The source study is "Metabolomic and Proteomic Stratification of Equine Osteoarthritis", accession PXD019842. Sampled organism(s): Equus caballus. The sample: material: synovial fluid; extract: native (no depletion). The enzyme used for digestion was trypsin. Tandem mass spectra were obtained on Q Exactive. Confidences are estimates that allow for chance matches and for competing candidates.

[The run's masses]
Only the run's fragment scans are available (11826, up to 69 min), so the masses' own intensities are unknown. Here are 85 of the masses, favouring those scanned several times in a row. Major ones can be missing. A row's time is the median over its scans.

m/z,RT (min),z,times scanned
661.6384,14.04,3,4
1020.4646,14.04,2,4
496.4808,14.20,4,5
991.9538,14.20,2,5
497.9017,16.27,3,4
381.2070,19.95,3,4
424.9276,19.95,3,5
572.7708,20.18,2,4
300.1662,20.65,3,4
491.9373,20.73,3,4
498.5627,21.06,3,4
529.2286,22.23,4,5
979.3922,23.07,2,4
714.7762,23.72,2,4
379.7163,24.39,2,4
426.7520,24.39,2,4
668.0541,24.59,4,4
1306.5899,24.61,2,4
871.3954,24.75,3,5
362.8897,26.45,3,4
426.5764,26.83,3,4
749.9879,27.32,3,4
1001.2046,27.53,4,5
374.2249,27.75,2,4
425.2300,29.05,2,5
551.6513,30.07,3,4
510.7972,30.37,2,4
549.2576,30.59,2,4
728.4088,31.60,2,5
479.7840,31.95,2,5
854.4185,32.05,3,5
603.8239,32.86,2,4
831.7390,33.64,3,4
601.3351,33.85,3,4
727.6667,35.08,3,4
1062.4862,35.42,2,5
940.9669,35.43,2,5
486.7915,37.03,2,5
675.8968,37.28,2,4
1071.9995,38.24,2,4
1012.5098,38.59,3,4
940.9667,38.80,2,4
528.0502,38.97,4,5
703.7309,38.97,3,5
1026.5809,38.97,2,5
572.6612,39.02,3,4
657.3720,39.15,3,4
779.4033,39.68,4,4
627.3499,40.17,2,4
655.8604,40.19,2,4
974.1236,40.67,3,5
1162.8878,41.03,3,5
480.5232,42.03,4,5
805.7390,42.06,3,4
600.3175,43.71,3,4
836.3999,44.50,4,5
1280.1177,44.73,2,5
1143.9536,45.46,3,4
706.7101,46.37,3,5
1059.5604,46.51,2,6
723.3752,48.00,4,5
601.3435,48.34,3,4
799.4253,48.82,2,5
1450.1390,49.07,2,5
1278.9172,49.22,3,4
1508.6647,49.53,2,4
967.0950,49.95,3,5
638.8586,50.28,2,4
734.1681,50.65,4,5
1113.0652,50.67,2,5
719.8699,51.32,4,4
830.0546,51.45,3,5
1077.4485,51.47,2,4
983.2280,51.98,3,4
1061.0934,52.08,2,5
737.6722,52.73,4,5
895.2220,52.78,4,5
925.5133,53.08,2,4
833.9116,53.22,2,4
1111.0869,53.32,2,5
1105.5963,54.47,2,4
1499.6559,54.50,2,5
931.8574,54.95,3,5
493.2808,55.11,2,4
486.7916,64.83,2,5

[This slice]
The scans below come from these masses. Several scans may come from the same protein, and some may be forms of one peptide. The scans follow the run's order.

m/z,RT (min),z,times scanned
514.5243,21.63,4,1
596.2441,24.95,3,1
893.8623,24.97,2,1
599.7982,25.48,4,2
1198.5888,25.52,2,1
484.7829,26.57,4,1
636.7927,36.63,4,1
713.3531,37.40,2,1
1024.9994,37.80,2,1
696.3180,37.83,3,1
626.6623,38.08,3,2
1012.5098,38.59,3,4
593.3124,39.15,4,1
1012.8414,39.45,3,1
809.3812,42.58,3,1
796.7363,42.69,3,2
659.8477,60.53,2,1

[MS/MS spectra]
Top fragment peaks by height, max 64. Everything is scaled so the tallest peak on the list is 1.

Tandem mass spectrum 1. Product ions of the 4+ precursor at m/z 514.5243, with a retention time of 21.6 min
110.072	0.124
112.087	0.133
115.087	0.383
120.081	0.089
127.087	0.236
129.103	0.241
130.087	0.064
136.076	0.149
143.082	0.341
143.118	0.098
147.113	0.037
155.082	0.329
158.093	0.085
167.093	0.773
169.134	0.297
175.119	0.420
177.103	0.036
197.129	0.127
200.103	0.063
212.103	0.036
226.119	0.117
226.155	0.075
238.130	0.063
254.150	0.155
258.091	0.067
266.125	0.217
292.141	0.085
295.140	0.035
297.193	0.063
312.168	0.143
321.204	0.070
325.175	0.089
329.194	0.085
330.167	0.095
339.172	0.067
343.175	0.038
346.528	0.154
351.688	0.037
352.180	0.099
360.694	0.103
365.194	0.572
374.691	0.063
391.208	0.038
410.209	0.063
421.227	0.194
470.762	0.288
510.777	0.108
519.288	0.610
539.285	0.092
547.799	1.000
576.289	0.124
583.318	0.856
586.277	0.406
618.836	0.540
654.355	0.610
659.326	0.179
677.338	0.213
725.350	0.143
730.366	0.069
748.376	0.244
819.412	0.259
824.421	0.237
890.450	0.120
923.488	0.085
Assigned peaks: {"175.119": "y1 +R", "329.194": "y3 +PG", "586.277": "y5 +PC(+57.02)", "421.227": "y7++ +VR", "470.762": "y8++ +V", "519.288": "y9++ +P", "346.528": "y9+++", "547.799": "y10++ +G", "583.318": "y11++ +A", "618.836": "y12++ +A", "654.355": "y13++ +A", "365.194": "b3 +(+57.02)-VAH", "576.289": "b5 +PN", "677.338": "b6 +T", "339.172": "b6++", "748.376": "b7 +A", "374.691": "b7++", "819.412": "b8 +A", "410.209": "b8++", "890.450": "b9 +A", "158.093": "y1-NH3", "312.168": "y3-NH3", "725.350": "y6-NH3", "824.421": "y7-NH3", "923.488": "y8-NH3", "510.777": "y9-NH3++", "539.285": "y10-NH3++", "659.326": "b6-H2O", "330.167": "b6-H2O++", "730.366": "b7-H2O", "129.103": "a1", "115.087": "int AA-CO", "127.087": "int GP-CO", "143.082": "int AA", "155.082": "int GP", "169.134": "int PV-CO", "197.129": "int PV", "200.103": "int AAG", "212.103": "int PN", "226.119": "int AGP", "254.150": "int GPV", "258.091": "int PC(+57.02)", "110.072": "imm(H)", "112.087": "imm(R-NH3)"}
Sequences that fit:
1. (+57.02)-VAHPNTAAAAGPVVRPC(+57.02)PGR (0.60)
2. VAH(+57.02)PNTAAAAGPVVRPC(+57.02)PGR (0.15)
These differ only in where the modification sits.
Protein: Alpha-2-HS-glycoprotein (AHSG, A0A5F5Q0V8), if the peptide is right

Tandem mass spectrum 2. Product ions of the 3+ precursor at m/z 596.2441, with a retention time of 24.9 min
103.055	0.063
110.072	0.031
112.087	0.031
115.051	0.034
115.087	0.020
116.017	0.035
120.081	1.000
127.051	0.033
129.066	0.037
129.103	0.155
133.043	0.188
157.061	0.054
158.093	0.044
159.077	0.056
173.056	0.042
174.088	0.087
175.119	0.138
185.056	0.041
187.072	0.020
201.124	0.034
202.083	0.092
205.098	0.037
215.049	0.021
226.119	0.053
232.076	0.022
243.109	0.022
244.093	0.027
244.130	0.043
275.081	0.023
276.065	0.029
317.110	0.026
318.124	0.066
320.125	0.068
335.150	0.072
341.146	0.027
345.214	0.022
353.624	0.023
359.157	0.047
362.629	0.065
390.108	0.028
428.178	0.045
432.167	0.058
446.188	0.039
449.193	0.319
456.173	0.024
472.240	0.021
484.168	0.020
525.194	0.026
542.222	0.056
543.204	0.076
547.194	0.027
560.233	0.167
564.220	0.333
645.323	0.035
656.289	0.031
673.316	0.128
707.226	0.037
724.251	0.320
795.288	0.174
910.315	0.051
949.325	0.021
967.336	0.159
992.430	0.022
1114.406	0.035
Assigned peaks: {"175.119": "y1 +R", "335.150": "y2 +C(+57.02)", "449.193": "y3 +N", "564.220": "y4 +D", "724.251": "y5 +C(+57.02)", "362.629": "y5++", "795.288": "y6 +A", "910.315": "y7 +D", "967.336": "y8 +G", "484.168": "y8++", "1114.406": "y9 +F", "202.083": "b2 +NS", "317.110": "b3 +D", "560.233": "b5 +KD", "673.316": "b6 +I", "992.430": "b9 +FGD", "158.093": "y1-NH3", "318.124": "y2-NH3", "432.167": "y3-NH3", "547.194": "y4-NH3", "707.226": "y5-NH3", "353.624": "y5-H2O++", "949.325": "y8-H2O", "185.056": "b2-NH3", "428.178": "b4-NH3", "542.222": "b5-H2O", "543.204": "b5-NH3", "656.289": "b6-NH3", "174.088": "a2", "645.323": "a6", "159.077": "int DA-CO", "173.056": "int GD", "187.072": "int DA", "205.098": "int FG", "232.076": "int AC(+57.02)", "244.093": "int GDA", "244.130": "int DK", "275.081": "int NC(+57.02)", "276.065": "int C(+57.02)D", "320.125": "int FGD", "359.157": "int DKD", "390.108": "int C(+57.02)DN", "446.188": "int SDKD", "472.240": "int DKDI", "112.087": "imm(R-NH3)", "120.081": "imm(F)", "133.043": "imm(C(cam))"}
Sequences that fit:
1. NSDKDIFGDAC(+57.02)DNC(+57.02)R (0.99)
Protein: Thrombospondin-4 (THBS4, F7E0P3)

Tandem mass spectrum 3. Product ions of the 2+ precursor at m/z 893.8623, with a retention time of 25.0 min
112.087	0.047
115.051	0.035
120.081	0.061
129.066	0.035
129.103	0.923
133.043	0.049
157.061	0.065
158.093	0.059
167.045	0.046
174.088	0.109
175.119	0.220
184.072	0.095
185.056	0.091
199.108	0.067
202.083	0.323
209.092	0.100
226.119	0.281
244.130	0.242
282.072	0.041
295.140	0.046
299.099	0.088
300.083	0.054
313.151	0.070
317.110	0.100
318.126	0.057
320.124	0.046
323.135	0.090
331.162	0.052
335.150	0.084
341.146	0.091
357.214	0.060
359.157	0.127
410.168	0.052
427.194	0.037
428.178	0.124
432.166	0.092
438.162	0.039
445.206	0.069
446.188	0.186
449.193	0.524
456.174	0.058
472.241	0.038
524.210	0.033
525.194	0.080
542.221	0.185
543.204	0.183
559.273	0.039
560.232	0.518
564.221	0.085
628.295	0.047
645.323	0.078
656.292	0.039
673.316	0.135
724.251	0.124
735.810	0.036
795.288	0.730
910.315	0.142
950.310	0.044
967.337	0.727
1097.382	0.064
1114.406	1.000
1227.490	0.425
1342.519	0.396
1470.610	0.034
The same neutral mass as scan 2, in a different charge state and at about the same time. Recurring here: scan 2's y2, y3, y4, y5, y6, y7, y8 and y9.
Assigned peaks: {"175.119": "y1 +R", "335.150": "y2 +C(+57.02)", "449.193": "y3 +N", "564.221": "y4 +D", "724.251": "y5 +C(+57.02)", "795.288": "y6 +A", "910.315": "y7 +D", "967.337": "y8 +G", "1114.406": "y9 +F", "1227.490": "y10 +I", "1342.519": "y11 +D", "1470.610": "y12 +K", "735.810": "y12++", "202.083": "b2 +NS", "317.110": "b3 +D", "445.206": "b4 +K", "560.232": "b5 +D", "673.316": "b6 +I", "158.093": "y1-NH3", "318.126": "y2-NH3", "432.166": "y3-NH3", "950.310": "y8-NH3", "1097.382": "y9-NH3", "184.072": "b2-H2O", "185.056": "b2-NH3", "299.099": "b3-H2O", "300.083": "b3-NH3", "427.194": "b4-H2O", "428.178": "b4-NH3", "542.221": "b5-H2O", "543.204": "b5-NH3", "656.292": "b6-NH3", "174.088": "a2", "645.323": "a6", "244.130": "int DK", "313.151": "int SDK-H2O", "320.124": "int FGD", "331.162": "int SDK", "357.214": "int KDI", "359.157": "int DKD", "446.188": "int SDKD", "472.241": "int DKDI", "112.087": "imm(R-NH3)", "120.081": "imm(F)", "133.043": "imm(C(cam))"}
Sequences that fit:
1. NSDKDIFGDAC(+57.02)DNC(+57.02)R (0.99)
Protein: Thrombospondin-4 (THBS4, F7E0P3)

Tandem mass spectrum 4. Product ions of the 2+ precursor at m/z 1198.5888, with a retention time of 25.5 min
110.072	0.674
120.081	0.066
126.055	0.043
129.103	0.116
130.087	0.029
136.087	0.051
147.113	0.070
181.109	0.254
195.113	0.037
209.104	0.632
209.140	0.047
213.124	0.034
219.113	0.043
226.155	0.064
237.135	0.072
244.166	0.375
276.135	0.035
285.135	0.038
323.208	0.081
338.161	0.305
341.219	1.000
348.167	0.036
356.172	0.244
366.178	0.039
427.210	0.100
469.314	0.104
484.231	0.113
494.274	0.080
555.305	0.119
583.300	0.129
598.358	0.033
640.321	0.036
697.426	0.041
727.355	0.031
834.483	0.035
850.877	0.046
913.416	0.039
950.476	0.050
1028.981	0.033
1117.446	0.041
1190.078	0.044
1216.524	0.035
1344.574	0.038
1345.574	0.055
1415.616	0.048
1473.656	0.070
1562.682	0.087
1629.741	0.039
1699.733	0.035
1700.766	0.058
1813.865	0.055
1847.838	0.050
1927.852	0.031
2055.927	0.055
Assigned peaks: {"147.113": "y1 +K", "244.166": "y2 +P", "341.219": "y3 +P", "469.314": "y4 +K", "598.358": "y5 +E", "697.426": "y6 +V", "834.483": "y7 +H", "1813.865": "y18", "209.104": "b2 +HA", "356.172": "b3 +F", "427.210": "b4 +A", "484.231": "b5 +G", "583.300": "b6 +V", "640.321": "b7 +G", "727.355": "b8 +S", "913.416": "b10 +GE", "1344.574": "b15", "1415.616": "b16 +A", "1562.682": "b17 +F", "1699.733": "b18 +H", "1927.852": "b20 +VE", "129.103": "y1-H2O", "130.087": "y1-NH3", "226.155": "y2-H2O", "323.208": "y3-H2O", "338.161": "b3-H2O", "181.109": "a2", "555.305": "a6", "1190.078": "p-NH3++", "195.113": "int PP", "209.140": "int HV-CO", "219.113": "int AF", "237.135": "int HV", "276.135": "int FAG", "285.135": "int FH", "348.167": "int HVE-H2O", "366.178": "int HVE", "494.274": "int HVEK", "110.072": "imm(H)", "120.081": "imm(F)", "1345.574": "b15 isotope"}
Sequences that fit:
1. HAFAGVGSGESASGEAFHVEKPPK (0.99)
Protein: Alpha-2-HS-glycoprotein (AHSG, A0A5F5Q0V8)

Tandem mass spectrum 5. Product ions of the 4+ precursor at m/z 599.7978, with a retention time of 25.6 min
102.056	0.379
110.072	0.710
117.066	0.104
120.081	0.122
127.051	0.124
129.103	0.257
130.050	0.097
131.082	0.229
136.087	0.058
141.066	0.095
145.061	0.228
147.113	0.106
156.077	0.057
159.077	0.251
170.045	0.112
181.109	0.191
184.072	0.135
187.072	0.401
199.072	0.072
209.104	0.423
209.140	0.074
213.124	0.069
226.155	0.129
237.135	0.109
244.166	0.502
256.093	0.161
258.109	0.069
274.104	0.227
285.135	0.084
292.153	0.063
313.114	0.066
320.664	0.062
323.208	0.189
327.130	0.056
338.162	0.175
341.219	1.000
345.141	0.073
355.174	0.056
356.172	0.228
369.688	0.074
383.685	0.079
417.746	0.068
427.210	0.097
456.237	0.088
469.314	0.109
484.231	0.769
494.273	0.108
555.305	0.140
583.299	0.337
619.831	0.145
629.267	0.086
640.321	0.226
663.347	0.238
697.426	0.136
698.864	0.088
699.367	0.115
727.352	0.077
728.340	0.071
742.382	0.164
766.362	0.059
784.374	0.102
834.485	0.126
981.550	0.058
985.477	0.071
The same neutral mass as scan 4, at another charge and at about the same time. The peaks in common include that scan's b7, b8, y1, y2, y3, y4, y6 and y7.
Assigned peaks: {"147.113": "y1 +K", "244.166": "y2 +P", "341.219": "y3 +P", "469.314": "y4 +K", "697.426": "y6 +VE", "834.485": "y7 +H", "417.746": "y7++", "981.550": "y8 +F", "619.831": "y11++ +GEA", "663.347": "y12++ +S", "698.864": "y13++ +A", "742.382": "y14++ +S", "985.477": "y20++", "209.104": "b2 +HA", "356.172": "b3 +F", "427.210": "b4 +A", "484.231": "b5 +G", "583.299": "b6 +V", "292.153": "b6++", "640.321": "b7 +G", "320.664": "b7++", "727.352": "b8 +S", "784.374": "b9 +G", "129.103": "y1-H2O", "226.155": "y2-H2O", "323.208": "y3-H2O", "338.162": "b3-H2O", "355.174": "b8-H2O++", "766.362": "b9-H2O", "383.685": "b9-H2O++", "181.109": "a2", "456.237": "a5", "555.305": "a6", "117.066": "int GS-CO", "127.051": "int GS-H2O", "131.082": "int SA-CO", "141.066": "int SA-H2O", "145.061": "int GS", "159.077": "int SA", "187.072": "int GE", "209.140": "int HV-CO", "237.135": "int HV", "256.093": "int SGE-H2O", "258.109": "int GEA", "274.104": "int SGE", "285.135": "int FH", "345.141": "int GESA", "494.273": "int HVEK", "102.056": "imm(E)", "110.072": "imm(H)", "120.081": "imm(F)", "699.367": "y13++ isotope"}
Sequences that fit:
1. HAFAGVGSGESASGEAFHVEKPPK (0.99)
Protein: Alpha-2-HS-glycoprotein (AHSG, A0A5F5Q0V8)

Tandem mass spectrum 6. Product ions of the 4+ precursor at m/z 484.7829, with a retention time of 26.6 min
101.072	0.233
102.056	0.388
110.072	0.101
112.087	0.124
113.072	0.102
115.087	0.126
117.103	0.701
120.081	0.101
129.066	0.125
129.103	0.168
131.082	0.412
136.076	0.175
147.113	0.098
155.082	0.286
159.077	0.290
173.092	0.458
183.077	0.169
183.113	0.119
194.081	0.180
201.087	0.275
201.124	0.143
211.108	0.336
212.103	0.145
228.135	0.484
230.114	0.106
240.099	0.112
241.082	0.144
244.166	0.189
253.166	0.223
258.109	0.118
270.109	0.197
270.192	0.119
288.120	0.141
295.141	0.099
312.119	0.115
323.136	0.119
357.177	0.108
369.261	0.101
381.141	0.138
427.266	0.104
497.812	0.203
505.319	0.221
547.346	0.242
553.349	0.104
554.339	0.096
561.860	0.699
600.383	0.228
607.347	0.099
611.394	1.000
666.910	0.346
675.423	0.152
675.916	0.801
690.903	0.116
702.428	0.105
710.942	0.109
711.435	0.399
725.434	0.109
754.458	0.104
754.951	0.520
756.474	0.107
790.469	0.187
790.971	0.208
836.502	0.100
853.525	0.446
Assigned peaks: {"147.113": "y1 +K", "244.166": "y2 +P", "600.383": "y5 +SLR", "756.474": "y7 +GV", "853.525": "y8 +P", "427.266": "y8++", "505.319": "y9++ +R", "561.860": "y10++ +L", "611.394": "y11++ +V", "675.916": "y12++ +Q(+0.98)", "711.435": "y13++ +A", "754.951": "y14++ +S", "790.469": "y15++ +A", "228.135": "b2 +VQ", "357.177": "b3 +E", "129.103": "y1-H2O", "836.502": "y8-NH3", "553.349": "y10-NH3++", "666.910": "y12-H2O++", "702.428": "y13-H2O++", "211.108": "b2-NH3", "131.082": "int AS-CO", "155.082": "int PG", "159.077": "int AS", "173.092": "int EA-CO", "183.077": "int EA-H2O", "183.113": "int SL-H2O", "201.087": "int EA", "201.124": "int SL", "212.103": "int ASA-H2O", "230.114": "int ASA", "240.099": "int QE-H2O", "258.109": "int QE", "270.109": "int EAS-H2O", "270.192": "int LR", "288.120": "int EAS", "369.261": "int VLR", "101.072": "imm(Q)", "102.056": "imm(E)", "112.087": "imm(R-NH3)", "790.971": "y15++ isotope"}
Sequences that fit:
1. VQEASAQ(+0.98)VLRPGVSLRPK (0.95)
Protein: Alpha-1-B glycoprotein (A1BG, F6VJR6)

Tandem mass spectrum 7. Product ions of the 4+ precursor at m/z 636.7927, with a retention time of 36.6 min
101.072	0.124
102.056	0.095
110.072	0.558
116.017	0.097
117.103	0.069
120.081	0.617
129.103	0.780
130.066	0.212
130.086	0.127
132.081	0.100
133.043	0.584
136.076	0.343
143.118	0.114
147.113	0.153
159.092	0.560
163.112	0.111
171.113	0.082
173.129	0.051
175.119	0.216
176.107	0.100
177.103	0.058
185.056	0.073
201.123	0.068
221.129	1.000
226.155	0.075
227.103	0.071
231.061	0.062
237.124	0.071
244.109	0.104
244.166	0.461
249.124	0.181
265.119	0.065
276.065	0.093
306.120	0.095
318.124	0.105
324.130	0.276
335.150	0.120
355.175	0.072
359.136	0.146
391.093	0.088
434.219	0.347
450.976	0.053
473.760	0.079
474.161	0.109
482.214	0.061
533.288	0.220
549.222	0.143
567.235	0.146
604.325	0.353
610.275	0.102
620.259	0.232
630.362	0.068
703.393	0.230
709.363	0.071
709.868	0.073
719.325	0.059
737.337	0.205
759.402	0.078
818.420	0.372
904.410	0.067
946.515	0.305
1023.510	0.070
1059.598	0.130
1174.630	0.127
Assigned peaks: {"175.119": "y1 +R", "335.150": "y2 +C(+57.02)", "434.219": "y3 +V", "533.288": "y4 +V", "604.325": "y5 +A", "703.393": "y6 +V", "818.420": "y7 +D", "946.515": "y8 +K", "473.760": "y8++", "1059.598": "y9 +I", "1174.630": "y10 +D", "709.363": "y12++ +GW", "904.410": "y15++ +C(+57.02)DD", "324.130": "b3 +EGH", "567.235": "b5 +WG", "737.337": "b7 +AV", "318.124": "y2-NH3", "306.120": "b3-H2O", "549.222": "b5-H2O", "620.259": "b6-H2O", "719.325": "b7-H2O", "102.056": "a1", "143.118": "int AV-CO", "171.113": "int AV", "231.061": "int DD", "244.109": "int WG", "276.065": "int C(+57.02)D", "359.136": "int DGW", "391.093": "int C(+57.02)DD", "474.161": "int DDGW", "110.072": "imm(H)", "133.043": "imm(C(cam))", "159.092": "imm(W)", "709.868": "y12++ isotope"}
Sequences that fit:
1. EGHWGAVC(+57.02)DDGWDIKDVAVVC(+57.02)R (0.99)
Protein: CD5 molecule like (CD5L, A0A9L0TP99)

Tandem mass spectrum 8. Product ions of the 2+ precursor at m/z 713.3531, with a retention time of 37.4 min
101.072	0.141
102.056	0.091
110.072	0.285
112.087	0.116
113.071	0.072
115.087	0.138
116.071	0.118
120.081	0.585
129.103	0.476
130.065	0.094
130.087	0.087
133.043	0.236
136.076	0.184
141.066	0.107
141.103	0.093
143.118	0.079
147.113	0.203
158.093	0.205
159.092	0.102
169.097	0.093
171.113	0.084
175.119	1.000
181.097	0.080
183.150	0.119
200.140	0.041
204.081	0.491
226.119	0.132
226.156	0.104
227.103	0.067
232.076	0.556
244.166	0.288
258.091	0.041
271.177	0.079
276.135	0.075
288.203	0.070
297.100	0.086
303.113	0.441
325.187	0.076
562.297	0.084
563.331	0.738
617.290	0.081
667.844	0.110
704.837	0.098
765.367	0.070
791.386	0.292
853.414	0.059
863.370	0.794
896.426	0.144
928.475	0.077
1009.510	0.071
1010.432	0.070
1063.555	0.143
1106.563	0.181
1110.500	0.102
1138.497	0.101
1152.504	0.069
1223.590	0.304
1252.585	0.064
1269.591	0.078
Assigned peaks: {"175.119": "y1 +R", "288.203": "y2 +L", "563.331": "y4 +FQ", "562.297": "y10++", "232.076": "b2 +C(+57.02)A", "303.113": "b3 +A", "863.370": "b9", "1010.432": "b10 +F", "1138.497": "b11 +Q", "158.093": "y1-NH3", "271.177": "y2-NH3", "896.426": "y8-NH3", "1009.510": "y9-NH3", "1106.563": "y10-NH3", "133.043": "a1", "204.081": "a2", "1110.500": "a11", "704.837": "p-NH3++", "141.103": "int AP-CO", "143.118": "int LG-CO", "169.097": "int AP", "171.113": "int LG", "276.135": "int FQ", "325.187": "int PLGG", "101.072": "imm(Q)", "112.087": "imm(R-NH3)", "120.081": "imm(F)"}
Sequences that fit:
1. C(+57.02)AAPLGGVDFQLR with a sodium ion in place of a proton (+21.982 Da); the site is not settled (0.90)
Protein: Alpha-1-B glycoprotein (A1BG, F6VJR6)

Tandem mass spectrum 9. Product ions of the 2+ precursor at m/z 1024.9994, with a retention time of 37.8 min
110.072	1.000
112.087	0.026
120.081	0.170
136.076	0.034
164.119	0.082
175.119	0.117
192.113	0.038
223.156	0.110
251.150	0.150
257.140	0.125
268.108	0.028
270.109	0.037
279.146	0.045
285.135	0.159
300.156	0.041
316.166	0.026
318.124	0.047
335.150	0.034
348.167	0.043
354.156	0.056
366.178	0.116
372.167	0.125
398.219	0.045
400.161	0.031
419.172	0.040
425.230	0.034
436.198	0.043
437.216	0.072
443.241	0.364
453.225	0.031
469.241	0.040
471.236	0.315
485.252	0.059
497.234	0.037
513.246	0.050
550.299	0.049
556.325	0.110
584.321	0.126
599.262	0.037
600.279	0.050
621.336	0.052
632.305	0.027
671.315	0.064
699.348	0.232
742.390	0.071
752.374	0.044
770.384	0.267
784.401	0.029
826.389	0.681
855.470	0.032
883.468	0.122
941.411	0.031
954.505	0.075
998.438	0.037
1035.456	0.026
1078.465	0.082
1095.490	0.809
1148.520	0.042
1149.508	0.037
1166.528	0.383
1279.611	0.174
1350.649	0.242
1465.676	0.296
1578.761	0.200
Assigned peaks: {"175.119": "y1 +R", "335.150": "y2 +C(+57.02)", "436.198": "y3 +T", "599.262": "y4 +Y", "826.389": "y7 +GGL", "941.411": "y8 +D", "998.438": "y9 +G", "1095.490": "y10 +P", "1166.528": "y11 +A", "1279.611": "y12 +L", "1350.649": "y13 +A", "1465.676": "y14 +D", "1578.761": "y15 +L", "471.236": "b4", "584.321": "b5 +L", "699.348": "b6 +D", "770.384": "b7 +A", "883.468": "b8 +L", "954.505": "b9 +A", "318.124": "y2-NH3", "419.172": "y3-NH3", "1078.465": "y10-NH3", "1148.520": "y11-H2O", "1149.508": "y11-NH3", "316.166": "b3-H2O", "453.225": "b4-H2O", "752.374": "b7-H2O", "443.241": "a4", "556.325": "a5", "742.390": "a7", "855.470": "a8", "223.156": "int HL-CO", "251.150": "int HL", "257.140": "int FH-CO", "270.109": "int PGD", "285.135": "int FH", "300.156": "int LDA", "354.156": "int SFH-H2O", "366.178": "int HLD", "372.167": "int SFH", "398.219": "int FHL", "437.216": "int HLDA", "485.252": "int SFHL", "497.234": "int PGDGGL", "513.246": "int FHLD", "110.072": "imm(H)", "112.087": "imm(R-NH3)", "120.081": "imm(F)", "136.076": "imm(Y)"}
Sequences that fit:
1. VSFHLDALAPGDGGLYTC(+57.02)R (0.99)
Protein: Alpha-1-B glycoprotein (A1BG, F6VJR6)

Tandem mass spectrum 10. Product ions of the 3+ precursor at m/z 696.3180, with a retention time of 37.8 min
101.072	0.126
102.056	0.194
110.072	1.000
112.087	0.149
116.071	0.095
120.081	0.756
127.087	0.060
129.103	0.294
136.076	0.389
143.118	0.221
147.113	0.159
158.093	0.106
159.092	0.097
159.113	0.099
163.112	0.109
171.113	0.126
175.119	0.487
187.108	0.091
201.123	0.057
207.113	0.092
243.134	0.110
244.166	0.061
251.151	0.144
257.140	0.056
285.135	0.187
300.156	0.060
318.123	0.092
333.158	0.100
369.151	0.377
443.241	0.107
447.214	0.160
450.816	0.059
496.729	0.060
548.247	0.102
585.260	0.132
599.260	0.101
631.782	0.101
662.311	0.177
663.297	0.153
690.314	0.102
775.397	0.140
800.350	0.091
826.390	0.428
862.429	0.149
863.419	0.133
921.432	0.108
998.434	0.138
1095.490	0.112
Assigned peaks: {"175.119": "y1 +R", "599.260": "y4 +YTC(+57.02)", "826.390": "y7 +GGL", "998.434": "y9 +GD", "1095.490": "y10 +P", "548.247": "y10++", "585.260": "y16+++", "663.297": "y18+++ +SF", "187.108": "b2 +VS", "369.151": "b6++", "496.729": "b9++ +ALA", "158.093": "y1-NH3", "318.123": "y2-NH3", "800.350": "y15-NH3++", "159.113": "a2", "690.314": "p-H2O+++", "143.118": "int GL-CO", "171.113": "int GL", "251.151": "int HL", "257.140": "int FH-CO", "285.135": "int FH", "110.072": "imm(H)", "112.087": "imm(R-NH3)", "120.081": "imm(F)", "136.076": "imm(Y)"}
Sequences that fit:
1. VSFHLDALAPGDGGLYTC(+57.02)R and a calcium ion in place of two protons (+37.947 Da), position not fixed by the fragments (0.40)
Protein: Alpha-1-B glycoprotein (A1BG, F6VJR6), if the peptide is right

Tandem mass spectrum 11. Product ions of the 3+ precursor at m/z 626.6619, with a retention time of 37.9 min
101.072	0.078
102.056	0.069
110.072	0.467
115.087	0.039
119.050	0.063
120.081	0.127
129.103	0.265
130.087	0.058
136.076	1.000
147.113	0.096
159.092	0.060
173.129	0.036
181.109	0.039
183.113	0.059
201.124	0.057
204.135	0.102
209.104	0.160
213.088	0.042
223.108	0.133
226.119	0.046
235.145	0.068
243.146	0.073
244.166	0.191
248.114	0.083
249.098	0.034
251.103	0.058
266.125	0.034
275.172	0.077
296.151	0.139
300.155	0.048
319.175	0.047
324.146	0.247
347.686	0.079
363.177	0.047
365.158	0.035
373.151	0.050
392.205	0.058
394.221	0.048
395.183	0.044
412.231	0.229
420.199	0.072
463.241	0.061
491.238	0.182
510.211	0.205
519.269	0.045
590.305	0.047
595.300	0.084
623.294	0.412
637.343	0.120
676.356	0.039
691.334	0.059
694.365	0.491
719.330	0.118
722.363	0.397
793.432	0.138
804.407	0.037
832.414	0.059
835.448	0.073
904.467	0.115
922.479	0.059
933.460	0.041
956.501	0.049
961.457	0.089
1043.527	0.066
Assigned peaks: {"147.113": "y1 +K", "204.135": "y2 +G", "275.172": "y3 +A", "412.231": "y4 +H", "637.343": "y6 +PQ", "319.175": "y6++", "694.365": "y7 +G", "347.686": "y7++", "793.432": "y8 +V", "956.501": "y9 +Y", "1043.527": "y10 +S", "324.146": "b2 +HW", "395.183": "b3 +A", "510.211": "b4 +D", "623.294": "b5 +L", "722.363": "b6 +V", "835.448": "b7 +L", "922.479": "b8 +S", "129.103": "y1-H2O", "130.087": "y1-NH3", "394.221": "y4-H2O", "904.467": "b8-H2O", "296.151": "a2", "595.300": "a5", "173.129": "int LS-CO", "181.109": "int HA-CO", "183.113": "int LS-H2O", "201.124": "int LS", "209.104": "int HA", "223.108": "int SY-CO", "226.119": "int PQ", "251.103": "int SY", "266.125": "int QH", "300.155": "int ADL", "363.177": "int PQH", "373.151": "int WAD", "420.199": "int GPQH", "491.238": "int PQHAG", "101.072": "imm(Q)", "110.072": "imm(H)", "136.076": "imm(Y)", "159.092": "imm(W)"}
Sequences that fit:
1. HWADLVLSYVGPQHAGK (0.99)
Protein: Alpha-1-B glycoprotein (A1BG, F6VJR6)

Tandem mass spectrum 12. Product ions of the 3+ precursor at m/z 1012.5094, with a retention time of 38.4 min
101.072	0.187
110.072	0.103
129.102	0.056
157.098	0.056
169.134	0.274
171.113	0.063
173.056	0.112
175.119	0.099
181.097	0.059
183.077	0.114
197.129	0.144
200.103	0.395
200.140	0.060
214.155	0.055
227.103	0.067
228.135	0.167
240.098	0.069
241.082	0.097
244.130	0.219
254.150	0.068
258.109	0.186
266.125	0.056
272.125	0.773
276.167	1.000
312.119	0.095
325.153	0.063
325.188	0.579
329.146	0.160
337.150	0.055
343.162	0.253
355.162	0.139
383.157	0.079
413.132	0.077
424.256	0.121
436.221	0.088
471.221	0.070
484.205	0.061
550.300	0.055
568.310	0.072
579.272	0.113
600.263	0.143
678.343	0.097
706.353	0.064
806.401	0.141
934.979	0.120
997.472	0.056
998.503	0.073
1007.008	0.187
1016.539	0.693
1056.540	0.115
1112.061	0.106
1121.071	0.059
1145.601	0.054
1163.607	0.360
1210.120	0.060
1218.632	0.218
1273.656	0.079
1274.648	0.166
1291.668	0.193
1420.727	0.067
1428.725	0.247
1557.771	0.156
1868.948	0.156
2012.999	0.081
Assigned peaks: {"175.119": "y1 +R", "276.167": "y2 +T", "579.272": "y5 +TSD", "678.343": "y6 +V", "806.401": "y8 +GA", "1016.539": "y10 +PL", "1163.607": "y11 +F", "1291.668": "y12 +Q", "1428.725": "y13 +H", "1557.771": "y14 +E", "1868.948": "y17 +PTI", "934.979": "y17++", "2012.999": "y19 +GS", "1007.008": "y19++", "1056.540": "y20++ +V", "1218.632": "y23++ +PVQ", "173.056": "b2 +DG", "272.125": "b3 +V", "343.162": "b4 +A", "471.221": "b5 +Q", "600.263": "b6 +E", "1145.601": "y11-H2O", "1273.656": "y12-H2O", "1274.648": "y12-NH3", "706.353": "y13-NH3++", "998.503": "y19-NH3++", "1112.061": "y21-NH3++", "1210.120": "y23-NH3++", "325.153": "b4-H2O", "244.130": "a3", "129.102": "int GV-CO", "157.098": "int GV", "169.134": "int PV-CO", "171.113": "int VA", "197.129": "int PV", "200.103": "int AQ", "200.140": "int VQ-CO", "227.103": "int EP", "228.135": "int VQ", "240.098": "int QE-H2O", "258.109": "int QE", "266.125": "int HQ", "325.188": "int PVQ", "329.146": "int AQE", "337.150": "int QEP-H2O", "355.162": "int QEP", "424.256": "int PVQV", "568.310": "int PVQVGS", "101.072": "imm(Q)", "110.072": "imm(H)"}
Sequences that fit:
1. DGVAQEPVQVGSPTIEHQFPLGAVTSDTR (0.99)
Protein: Alpha-1-B glycoprotein (A1BG, F6VJR6)

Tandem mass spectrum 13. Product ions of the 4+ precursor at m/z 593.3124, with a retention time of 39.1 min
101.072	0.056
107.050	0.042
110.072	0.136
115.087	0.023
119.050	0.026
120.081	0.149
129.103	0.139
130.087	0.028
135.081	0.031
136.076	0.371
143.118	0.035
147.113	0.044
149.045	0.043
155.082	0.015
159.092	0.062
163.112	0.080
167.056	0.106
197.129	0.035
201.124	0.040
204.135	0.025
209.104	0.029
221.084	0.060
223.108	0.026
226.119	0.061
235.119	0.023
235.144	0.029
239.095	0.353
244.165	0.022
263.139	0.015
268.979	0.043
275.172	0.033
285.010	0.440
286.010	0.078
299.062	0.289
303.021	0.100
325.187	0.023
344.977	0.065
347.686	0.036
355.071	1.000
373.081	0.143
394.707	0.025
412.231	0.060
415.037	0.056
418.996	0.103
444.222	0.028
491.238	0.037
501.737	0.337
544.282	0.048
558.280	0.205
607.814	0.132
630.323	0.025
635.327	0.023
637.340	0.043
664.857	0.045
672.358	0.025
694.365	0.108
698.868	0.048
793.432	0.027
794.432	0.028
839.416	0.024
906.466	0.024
Compared with scan 11, this peptide measures about 492.26 Da heavier. Recurring here: that scan's y1, y2, y3, y4, y6, y7, y7++ and y8.
Assigned peaks: {"147.113": "y1 +K", "204.135": "y2 +G", "275.172": "y3 +A", "412.231": "y4 +H", "637.340": "y6 +PQ", "694.365": "y7 +G", "347.686": "y7++", "793.432": "y8 +V", "630.323": "b5", "444.222": "b7++ +WA", "501.737": "b8++ +D", "558.280": "b9++ +L", "607.814": "b10++ +V", "129.103": "y1-H2O", "130.087": "y1-NH3", "698.868": "b12-H2O++", "491.238": "int PQHAG", "101.072": "imm(Q)", "110.072": "imm(H)", "136.076": "imm(Y)", "159.092": "imm(W)"}
Sequences that fit:
1. AQHRHWADLVLSYVGPQHAGK (0.99)
Protein: Alpha-1-B glycoprotein (A1BG, F6VJR6)

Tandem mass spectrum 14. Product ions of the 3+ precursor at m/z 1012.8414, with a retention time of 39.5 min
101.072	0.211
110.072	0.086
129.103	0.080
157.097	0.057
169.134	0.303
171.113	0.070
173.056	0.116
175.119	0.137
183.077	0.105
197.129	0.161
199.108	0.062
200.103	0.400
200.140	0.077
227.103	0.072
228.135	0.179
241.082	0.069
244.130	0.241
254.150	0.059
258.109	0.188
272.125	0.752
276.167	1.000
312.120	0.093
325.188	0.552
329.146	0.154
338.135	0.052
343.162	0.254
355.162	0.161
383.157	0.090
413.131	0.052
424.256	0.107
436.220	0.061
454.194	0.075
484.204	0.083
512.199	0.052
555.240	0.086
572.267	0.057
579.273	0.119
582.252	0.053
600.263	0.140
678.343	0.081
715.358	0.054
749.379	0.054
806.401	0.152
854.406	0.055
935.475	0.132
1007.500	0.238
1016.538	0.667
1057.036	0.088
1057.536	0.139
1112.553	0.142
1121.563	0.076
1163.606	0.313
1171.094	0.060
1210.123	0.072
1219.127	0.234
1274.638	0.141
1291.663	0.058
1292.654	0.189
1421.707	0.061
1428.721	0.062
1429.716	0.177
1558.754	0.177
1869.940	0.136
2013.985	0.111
Against scan 12, this peptide measures about 1.00 Da heavier. The peaks in common include scan 12's b6, y1, y2, y5, y6, y8, y10 and y11. Moved by the same mass, divided by the ion's charge: that scan's y12 to 1292.654, y13 to 1429.716, y14 to 1558.754, y17 to 1869.940, y17++ to 935.475.
Assigned peaks: {"175.119": "y1 +R", "276.167": "y2 +T", "579.273": "y5 +TSD", "678.343": "y6 +V", "749.379": "y7 +A", "806.401": "y8 +G", "1016.538": "y10 +PL", "1163.606": "y11 +F", "1292.654": "y12 +Q(+0.98)", "1429.716": "y13 +H", "715.358": "y13++", "1558.754": "y14 +E", "1869.940": "y17 +PTI", "935.475": "y17++", "2013.985": "y19 +GS", "1007.500": "y19++", "1057.036": "y20++ +V", "1219.127": "y23++ +PVQ", "173.056": "b2 +DG", "272.125": "b3 +V", "343.162": "b4 +A", "600.263": "b6 +QE", "1274.638": "y12-H2O", "1112.553": "y21-NH3++", "1210.123": "y23-H2O++", "454.194": "b5-NH3", "582.252": "b6-H2O", "244.130": "a3", "572.267": "a6", "129.103": "int GV-CO", "157.097": "int GV", "169.134": "int PV-CO", "171.113": "int VA", "197.129": "int PV", "199.108": "int PT", "200.103": "int AQ", "200.140": "int VQ-CO", "227.103": "int EP", "228.135": "int VQ", "258.109": "int QE", "325.188": "int PVQ", "329.146": "int AQE", "355.162": "int QEP", "424.256": "int PVQV", "101.072": "imm(Q)", "110.072": "imm(H)", "1057.536": "y20++ isotope"}
Sequences that fit:
1. DGVAQEPVQVGSPTIEHQ(+0.98)FPLGAVTSDTR (0.98)
Protein: Alpha-1-B glycoprotein (A1BG, F6VJR6)

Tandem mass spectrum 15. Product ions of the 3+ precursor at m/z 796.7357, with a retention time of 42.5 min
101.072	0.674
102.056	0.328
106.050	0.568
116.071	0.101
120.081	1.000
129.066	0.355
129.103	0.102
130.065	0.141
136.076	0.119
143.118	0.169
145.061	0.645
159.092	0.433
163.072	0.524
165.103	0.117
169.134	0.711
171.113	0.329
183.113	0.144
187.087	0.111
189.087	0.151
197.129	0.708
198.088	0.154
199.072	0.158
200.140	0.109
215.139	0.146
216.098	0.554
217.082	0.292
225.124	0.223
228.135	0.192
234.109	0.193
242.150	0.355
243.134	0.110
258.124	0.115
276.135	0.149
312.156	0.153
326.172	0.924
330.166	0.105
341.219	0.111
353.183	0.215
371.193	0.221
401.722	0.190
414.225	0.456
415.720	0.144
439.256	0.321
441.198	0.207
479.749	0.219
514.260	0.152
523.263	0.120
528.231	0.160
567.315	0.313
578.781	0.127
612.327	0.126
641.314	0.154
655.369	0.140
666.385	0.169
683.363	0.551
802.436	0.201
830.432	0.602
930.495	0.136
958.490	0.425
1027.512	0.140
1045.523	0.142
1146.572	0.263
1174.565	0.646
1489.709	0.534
Assigned peaks: {"106.050": "y1 +S", "163.072": "y2 +G", "234.109": "y3 +A", "802.436": "y8", "258.124": "b2 +AW", "414.225": "b3 +R", "612.327": "b5 +PT", "683.363": "b6 +A", "830.432": "b7 +F", "415.720": "b7++", "958.490": "b8 +Q", "479.749": "b8++", "1045.523": "b9 +S", "523.263": "b9++", "1174.565": "b10 +E", "1489.709": "b13 +LSD", "145.061": "y2-H2O", "216.098": "y3-H2O", "1027.512": "b9-H2O", "514.260": "b9-H2O++", "578.781": "b10-H2O++", "655.369": "a6", "930.495": "a8", "1146.572": "a10", "129.066": "int AG", "143.118": "int VA-CO", "169.134": "int PV-CO", "171.113": "int VA", "189.087": "int SE-CO", "197.129": "int PV", "199.072": "int SE-H2O", "200.140": "int QV-CO", "215.139": "int EL-CO", "217.082": "int SE", "225.124": "int EL-H2O", "228.135": "int QV", "242.150": "int LQ", "243.134": "int EL", "276.135": "int FQ", "312.156": "int DPV", "326.172": "int PVE", "330.166": "int SEL", "341.219": "int LQV", "353.183": "int ELQ-H2O", "371.193": "int ELQ", "439.256": "int PVEL", "441.198": "int DPVE", "567.315": "int PVELQ", "666.385": "int PVELQV", "101.072": "imm(Q)", "102.056": "imm(E)", "120.081": "imm(F)", "159.092": "imm(W)"}
Sequences that fit:
1. AWRPTAFQSELSDPVELQVAGS (0.99)
Protein: Alpha-1-B glycoprotein (A1BG, F6VJR6)

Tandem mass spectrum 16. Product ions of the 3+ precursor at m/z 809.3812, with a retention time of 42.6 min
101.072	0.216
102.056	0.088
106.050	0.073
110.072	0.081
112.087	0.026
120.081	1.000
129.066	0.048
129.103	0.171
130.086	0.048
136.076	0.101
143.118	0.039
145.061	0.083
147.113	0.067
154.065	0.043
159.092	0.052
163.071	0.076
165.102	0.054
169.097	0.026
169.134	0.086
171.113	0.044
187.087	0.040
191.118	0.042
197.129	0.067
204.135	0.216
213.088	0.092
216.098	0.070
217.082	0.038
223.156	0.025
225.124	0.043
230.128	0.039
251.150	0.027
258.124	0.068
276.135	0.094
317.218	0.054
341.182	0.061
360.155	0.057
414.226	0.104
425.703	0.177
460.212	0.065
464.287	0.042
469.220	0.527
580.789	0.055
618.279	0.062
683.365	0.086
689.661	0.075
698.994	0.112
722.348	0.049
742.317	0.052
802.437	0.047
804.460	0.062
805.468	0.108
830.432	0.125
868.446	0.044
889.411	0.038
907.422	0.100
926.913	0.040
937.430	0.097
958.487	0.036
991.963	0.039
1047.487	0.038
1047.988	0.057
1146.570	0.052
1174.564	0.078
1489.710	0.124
Relative to scan 15, the neutral mass is about 37.94 Da heavier. The peaks in common include that scan's b3, b6, b7, b8, b10, b13, y1 and y2.
Assigned peaks: {"106.050": "y1 +S", "163.071": "y2 +G", "937.430": "y9", "258.124": "b2 +AW", "414.226": "b3 +R", "683.365": "b6 +PTA", "830.432": "b7 +F", "958.487": "b8 +Q", "1174.564": "b10 +SE", "1489.710": "b13 +LSD", "926.913": "b16++ +PVE(+37.95)", "1047.487": "b18++ +LQ", "145.061": "y2-H2O", "216.098": "y3-H2O", "230.128": "a2", "802.437": "a7", "1146.570": "a10", "101.072": "imm(Q)", "102.056": "imm(E)", "112.087": "imm(R-NH3)", "120.081": "imm(F)", "159.092": "imm(W)", "1047.988": "b18++ isotope"}
Sequences that fit:
1. AWRPTAFQSELSDPVELQVAGS with a calcium ion in place of two protons (+37.947 Da) (unlocalised) (0.90)
Protein: Alpha-1-B glycoprotein (A1BG, F6VJR6)

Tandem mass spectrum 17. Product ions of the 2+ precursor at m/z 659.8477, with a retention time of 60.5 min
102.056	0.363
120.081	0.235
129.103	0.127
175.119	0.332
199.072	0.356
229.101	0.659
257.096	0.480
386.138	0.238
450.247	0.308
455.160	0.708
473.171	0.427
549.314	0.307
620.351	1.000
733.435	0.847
Assigned peaks: {"175.119": "y1 +R", "450.247": "y3 +FQ", "549.314": "y4 +V", "620.351": "y5 +A", "733.435": "y6 +I", "257.096": "b2 +C(+39.99)I", "386.138": "b3 +E", "473.171": "b4 +S", "455.160": "b4-H2O", "229.101": "a2", "102.056": "imm(E)", "120.081": "imm(F)"}
Sequences that fit:
1. C(+39.99)IESLIAVFQR (0.75)
Protein: Protein S100 (S100A11, F7BND9), if the peptide is right

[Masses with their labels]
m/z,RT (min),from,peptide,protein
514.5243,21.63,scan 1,(+57.02)-VAHPNTAAAAGPVVRPC(+57.02)PGR (uncertain),"AHSG, if the peptide is right"
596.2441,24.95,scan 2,NSDKDIFGDAC(+57.02)DNC(+57.02)R,THBS4
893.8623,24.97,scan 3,NSDKDIFGDAC(+57.02)DNC(+57.02)R,THBS4
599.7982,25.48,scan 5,HAFAGVGSGESASGEAFHVEKPPK,AHSG
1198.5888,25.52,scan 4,HAFAGVGSGESASGEAFHVEKPPK,AHSG
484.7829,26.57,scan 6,VQEASAQ(+0.98)VLRPGVSLRPK,A1BG
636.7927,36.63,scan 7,EGHWGAVC(+57.02)DDGWDIKDVAVVC(+57.02)R,CD5L
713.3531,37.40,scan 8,C(+57.02)AAPLGGVDFQLR + a sodium ion in place of a proton (+21.982 Da) (site open),A1BG
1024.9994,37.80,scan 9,VSFHLDALAPGDGGLYTC(+57.02)R,A1BG
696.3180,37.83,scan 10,VSFHLDALAPGDGGLYTC(+57.02)R with a calcium ion in place of two protons (+37.947 Da); the site is not settled (only a guess),"A1BG, if the peptide is right"
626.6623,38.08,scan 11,HWADLVLSYVGPQHAGK,A1BG
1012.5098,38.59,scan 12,DGVAQEPVQVGSPTIEHQFPLGAVTSDTR,A1BG
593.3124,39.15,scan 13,AQHRHWADLVLSYVGPQHAGK,A1BG
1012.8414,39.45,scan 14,DGVAQEPVQVGSPTIEHQ(+0.98)FPLGAVTSDTR,A1BG
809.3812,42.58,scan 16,AWRPTAFQSELSDPVELQVAGS with a calcium ion in place of two protons (+37.947 Da); the site is not settled,A1BG
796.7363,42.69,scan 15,AWRPTAFQSELSDPVELQVAGS,A1BG
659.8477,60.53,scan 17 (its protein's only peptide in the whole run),C(+39.99)IESLIAVFQR (uncertain),"S100A11, if the peptide is right (rests on one peptide)"

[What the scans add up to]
- Scans 6, 8, 9, 11, 12, 13, 14, 15 and 16: 7 peptides of Alpha-1-B glycoprotein (A1BG, F6VJR6). These scans cover residues 63-91, 217-247, 265-283, 458-478 and 485-506 of its 506 residues. Scan 10 may belong here too.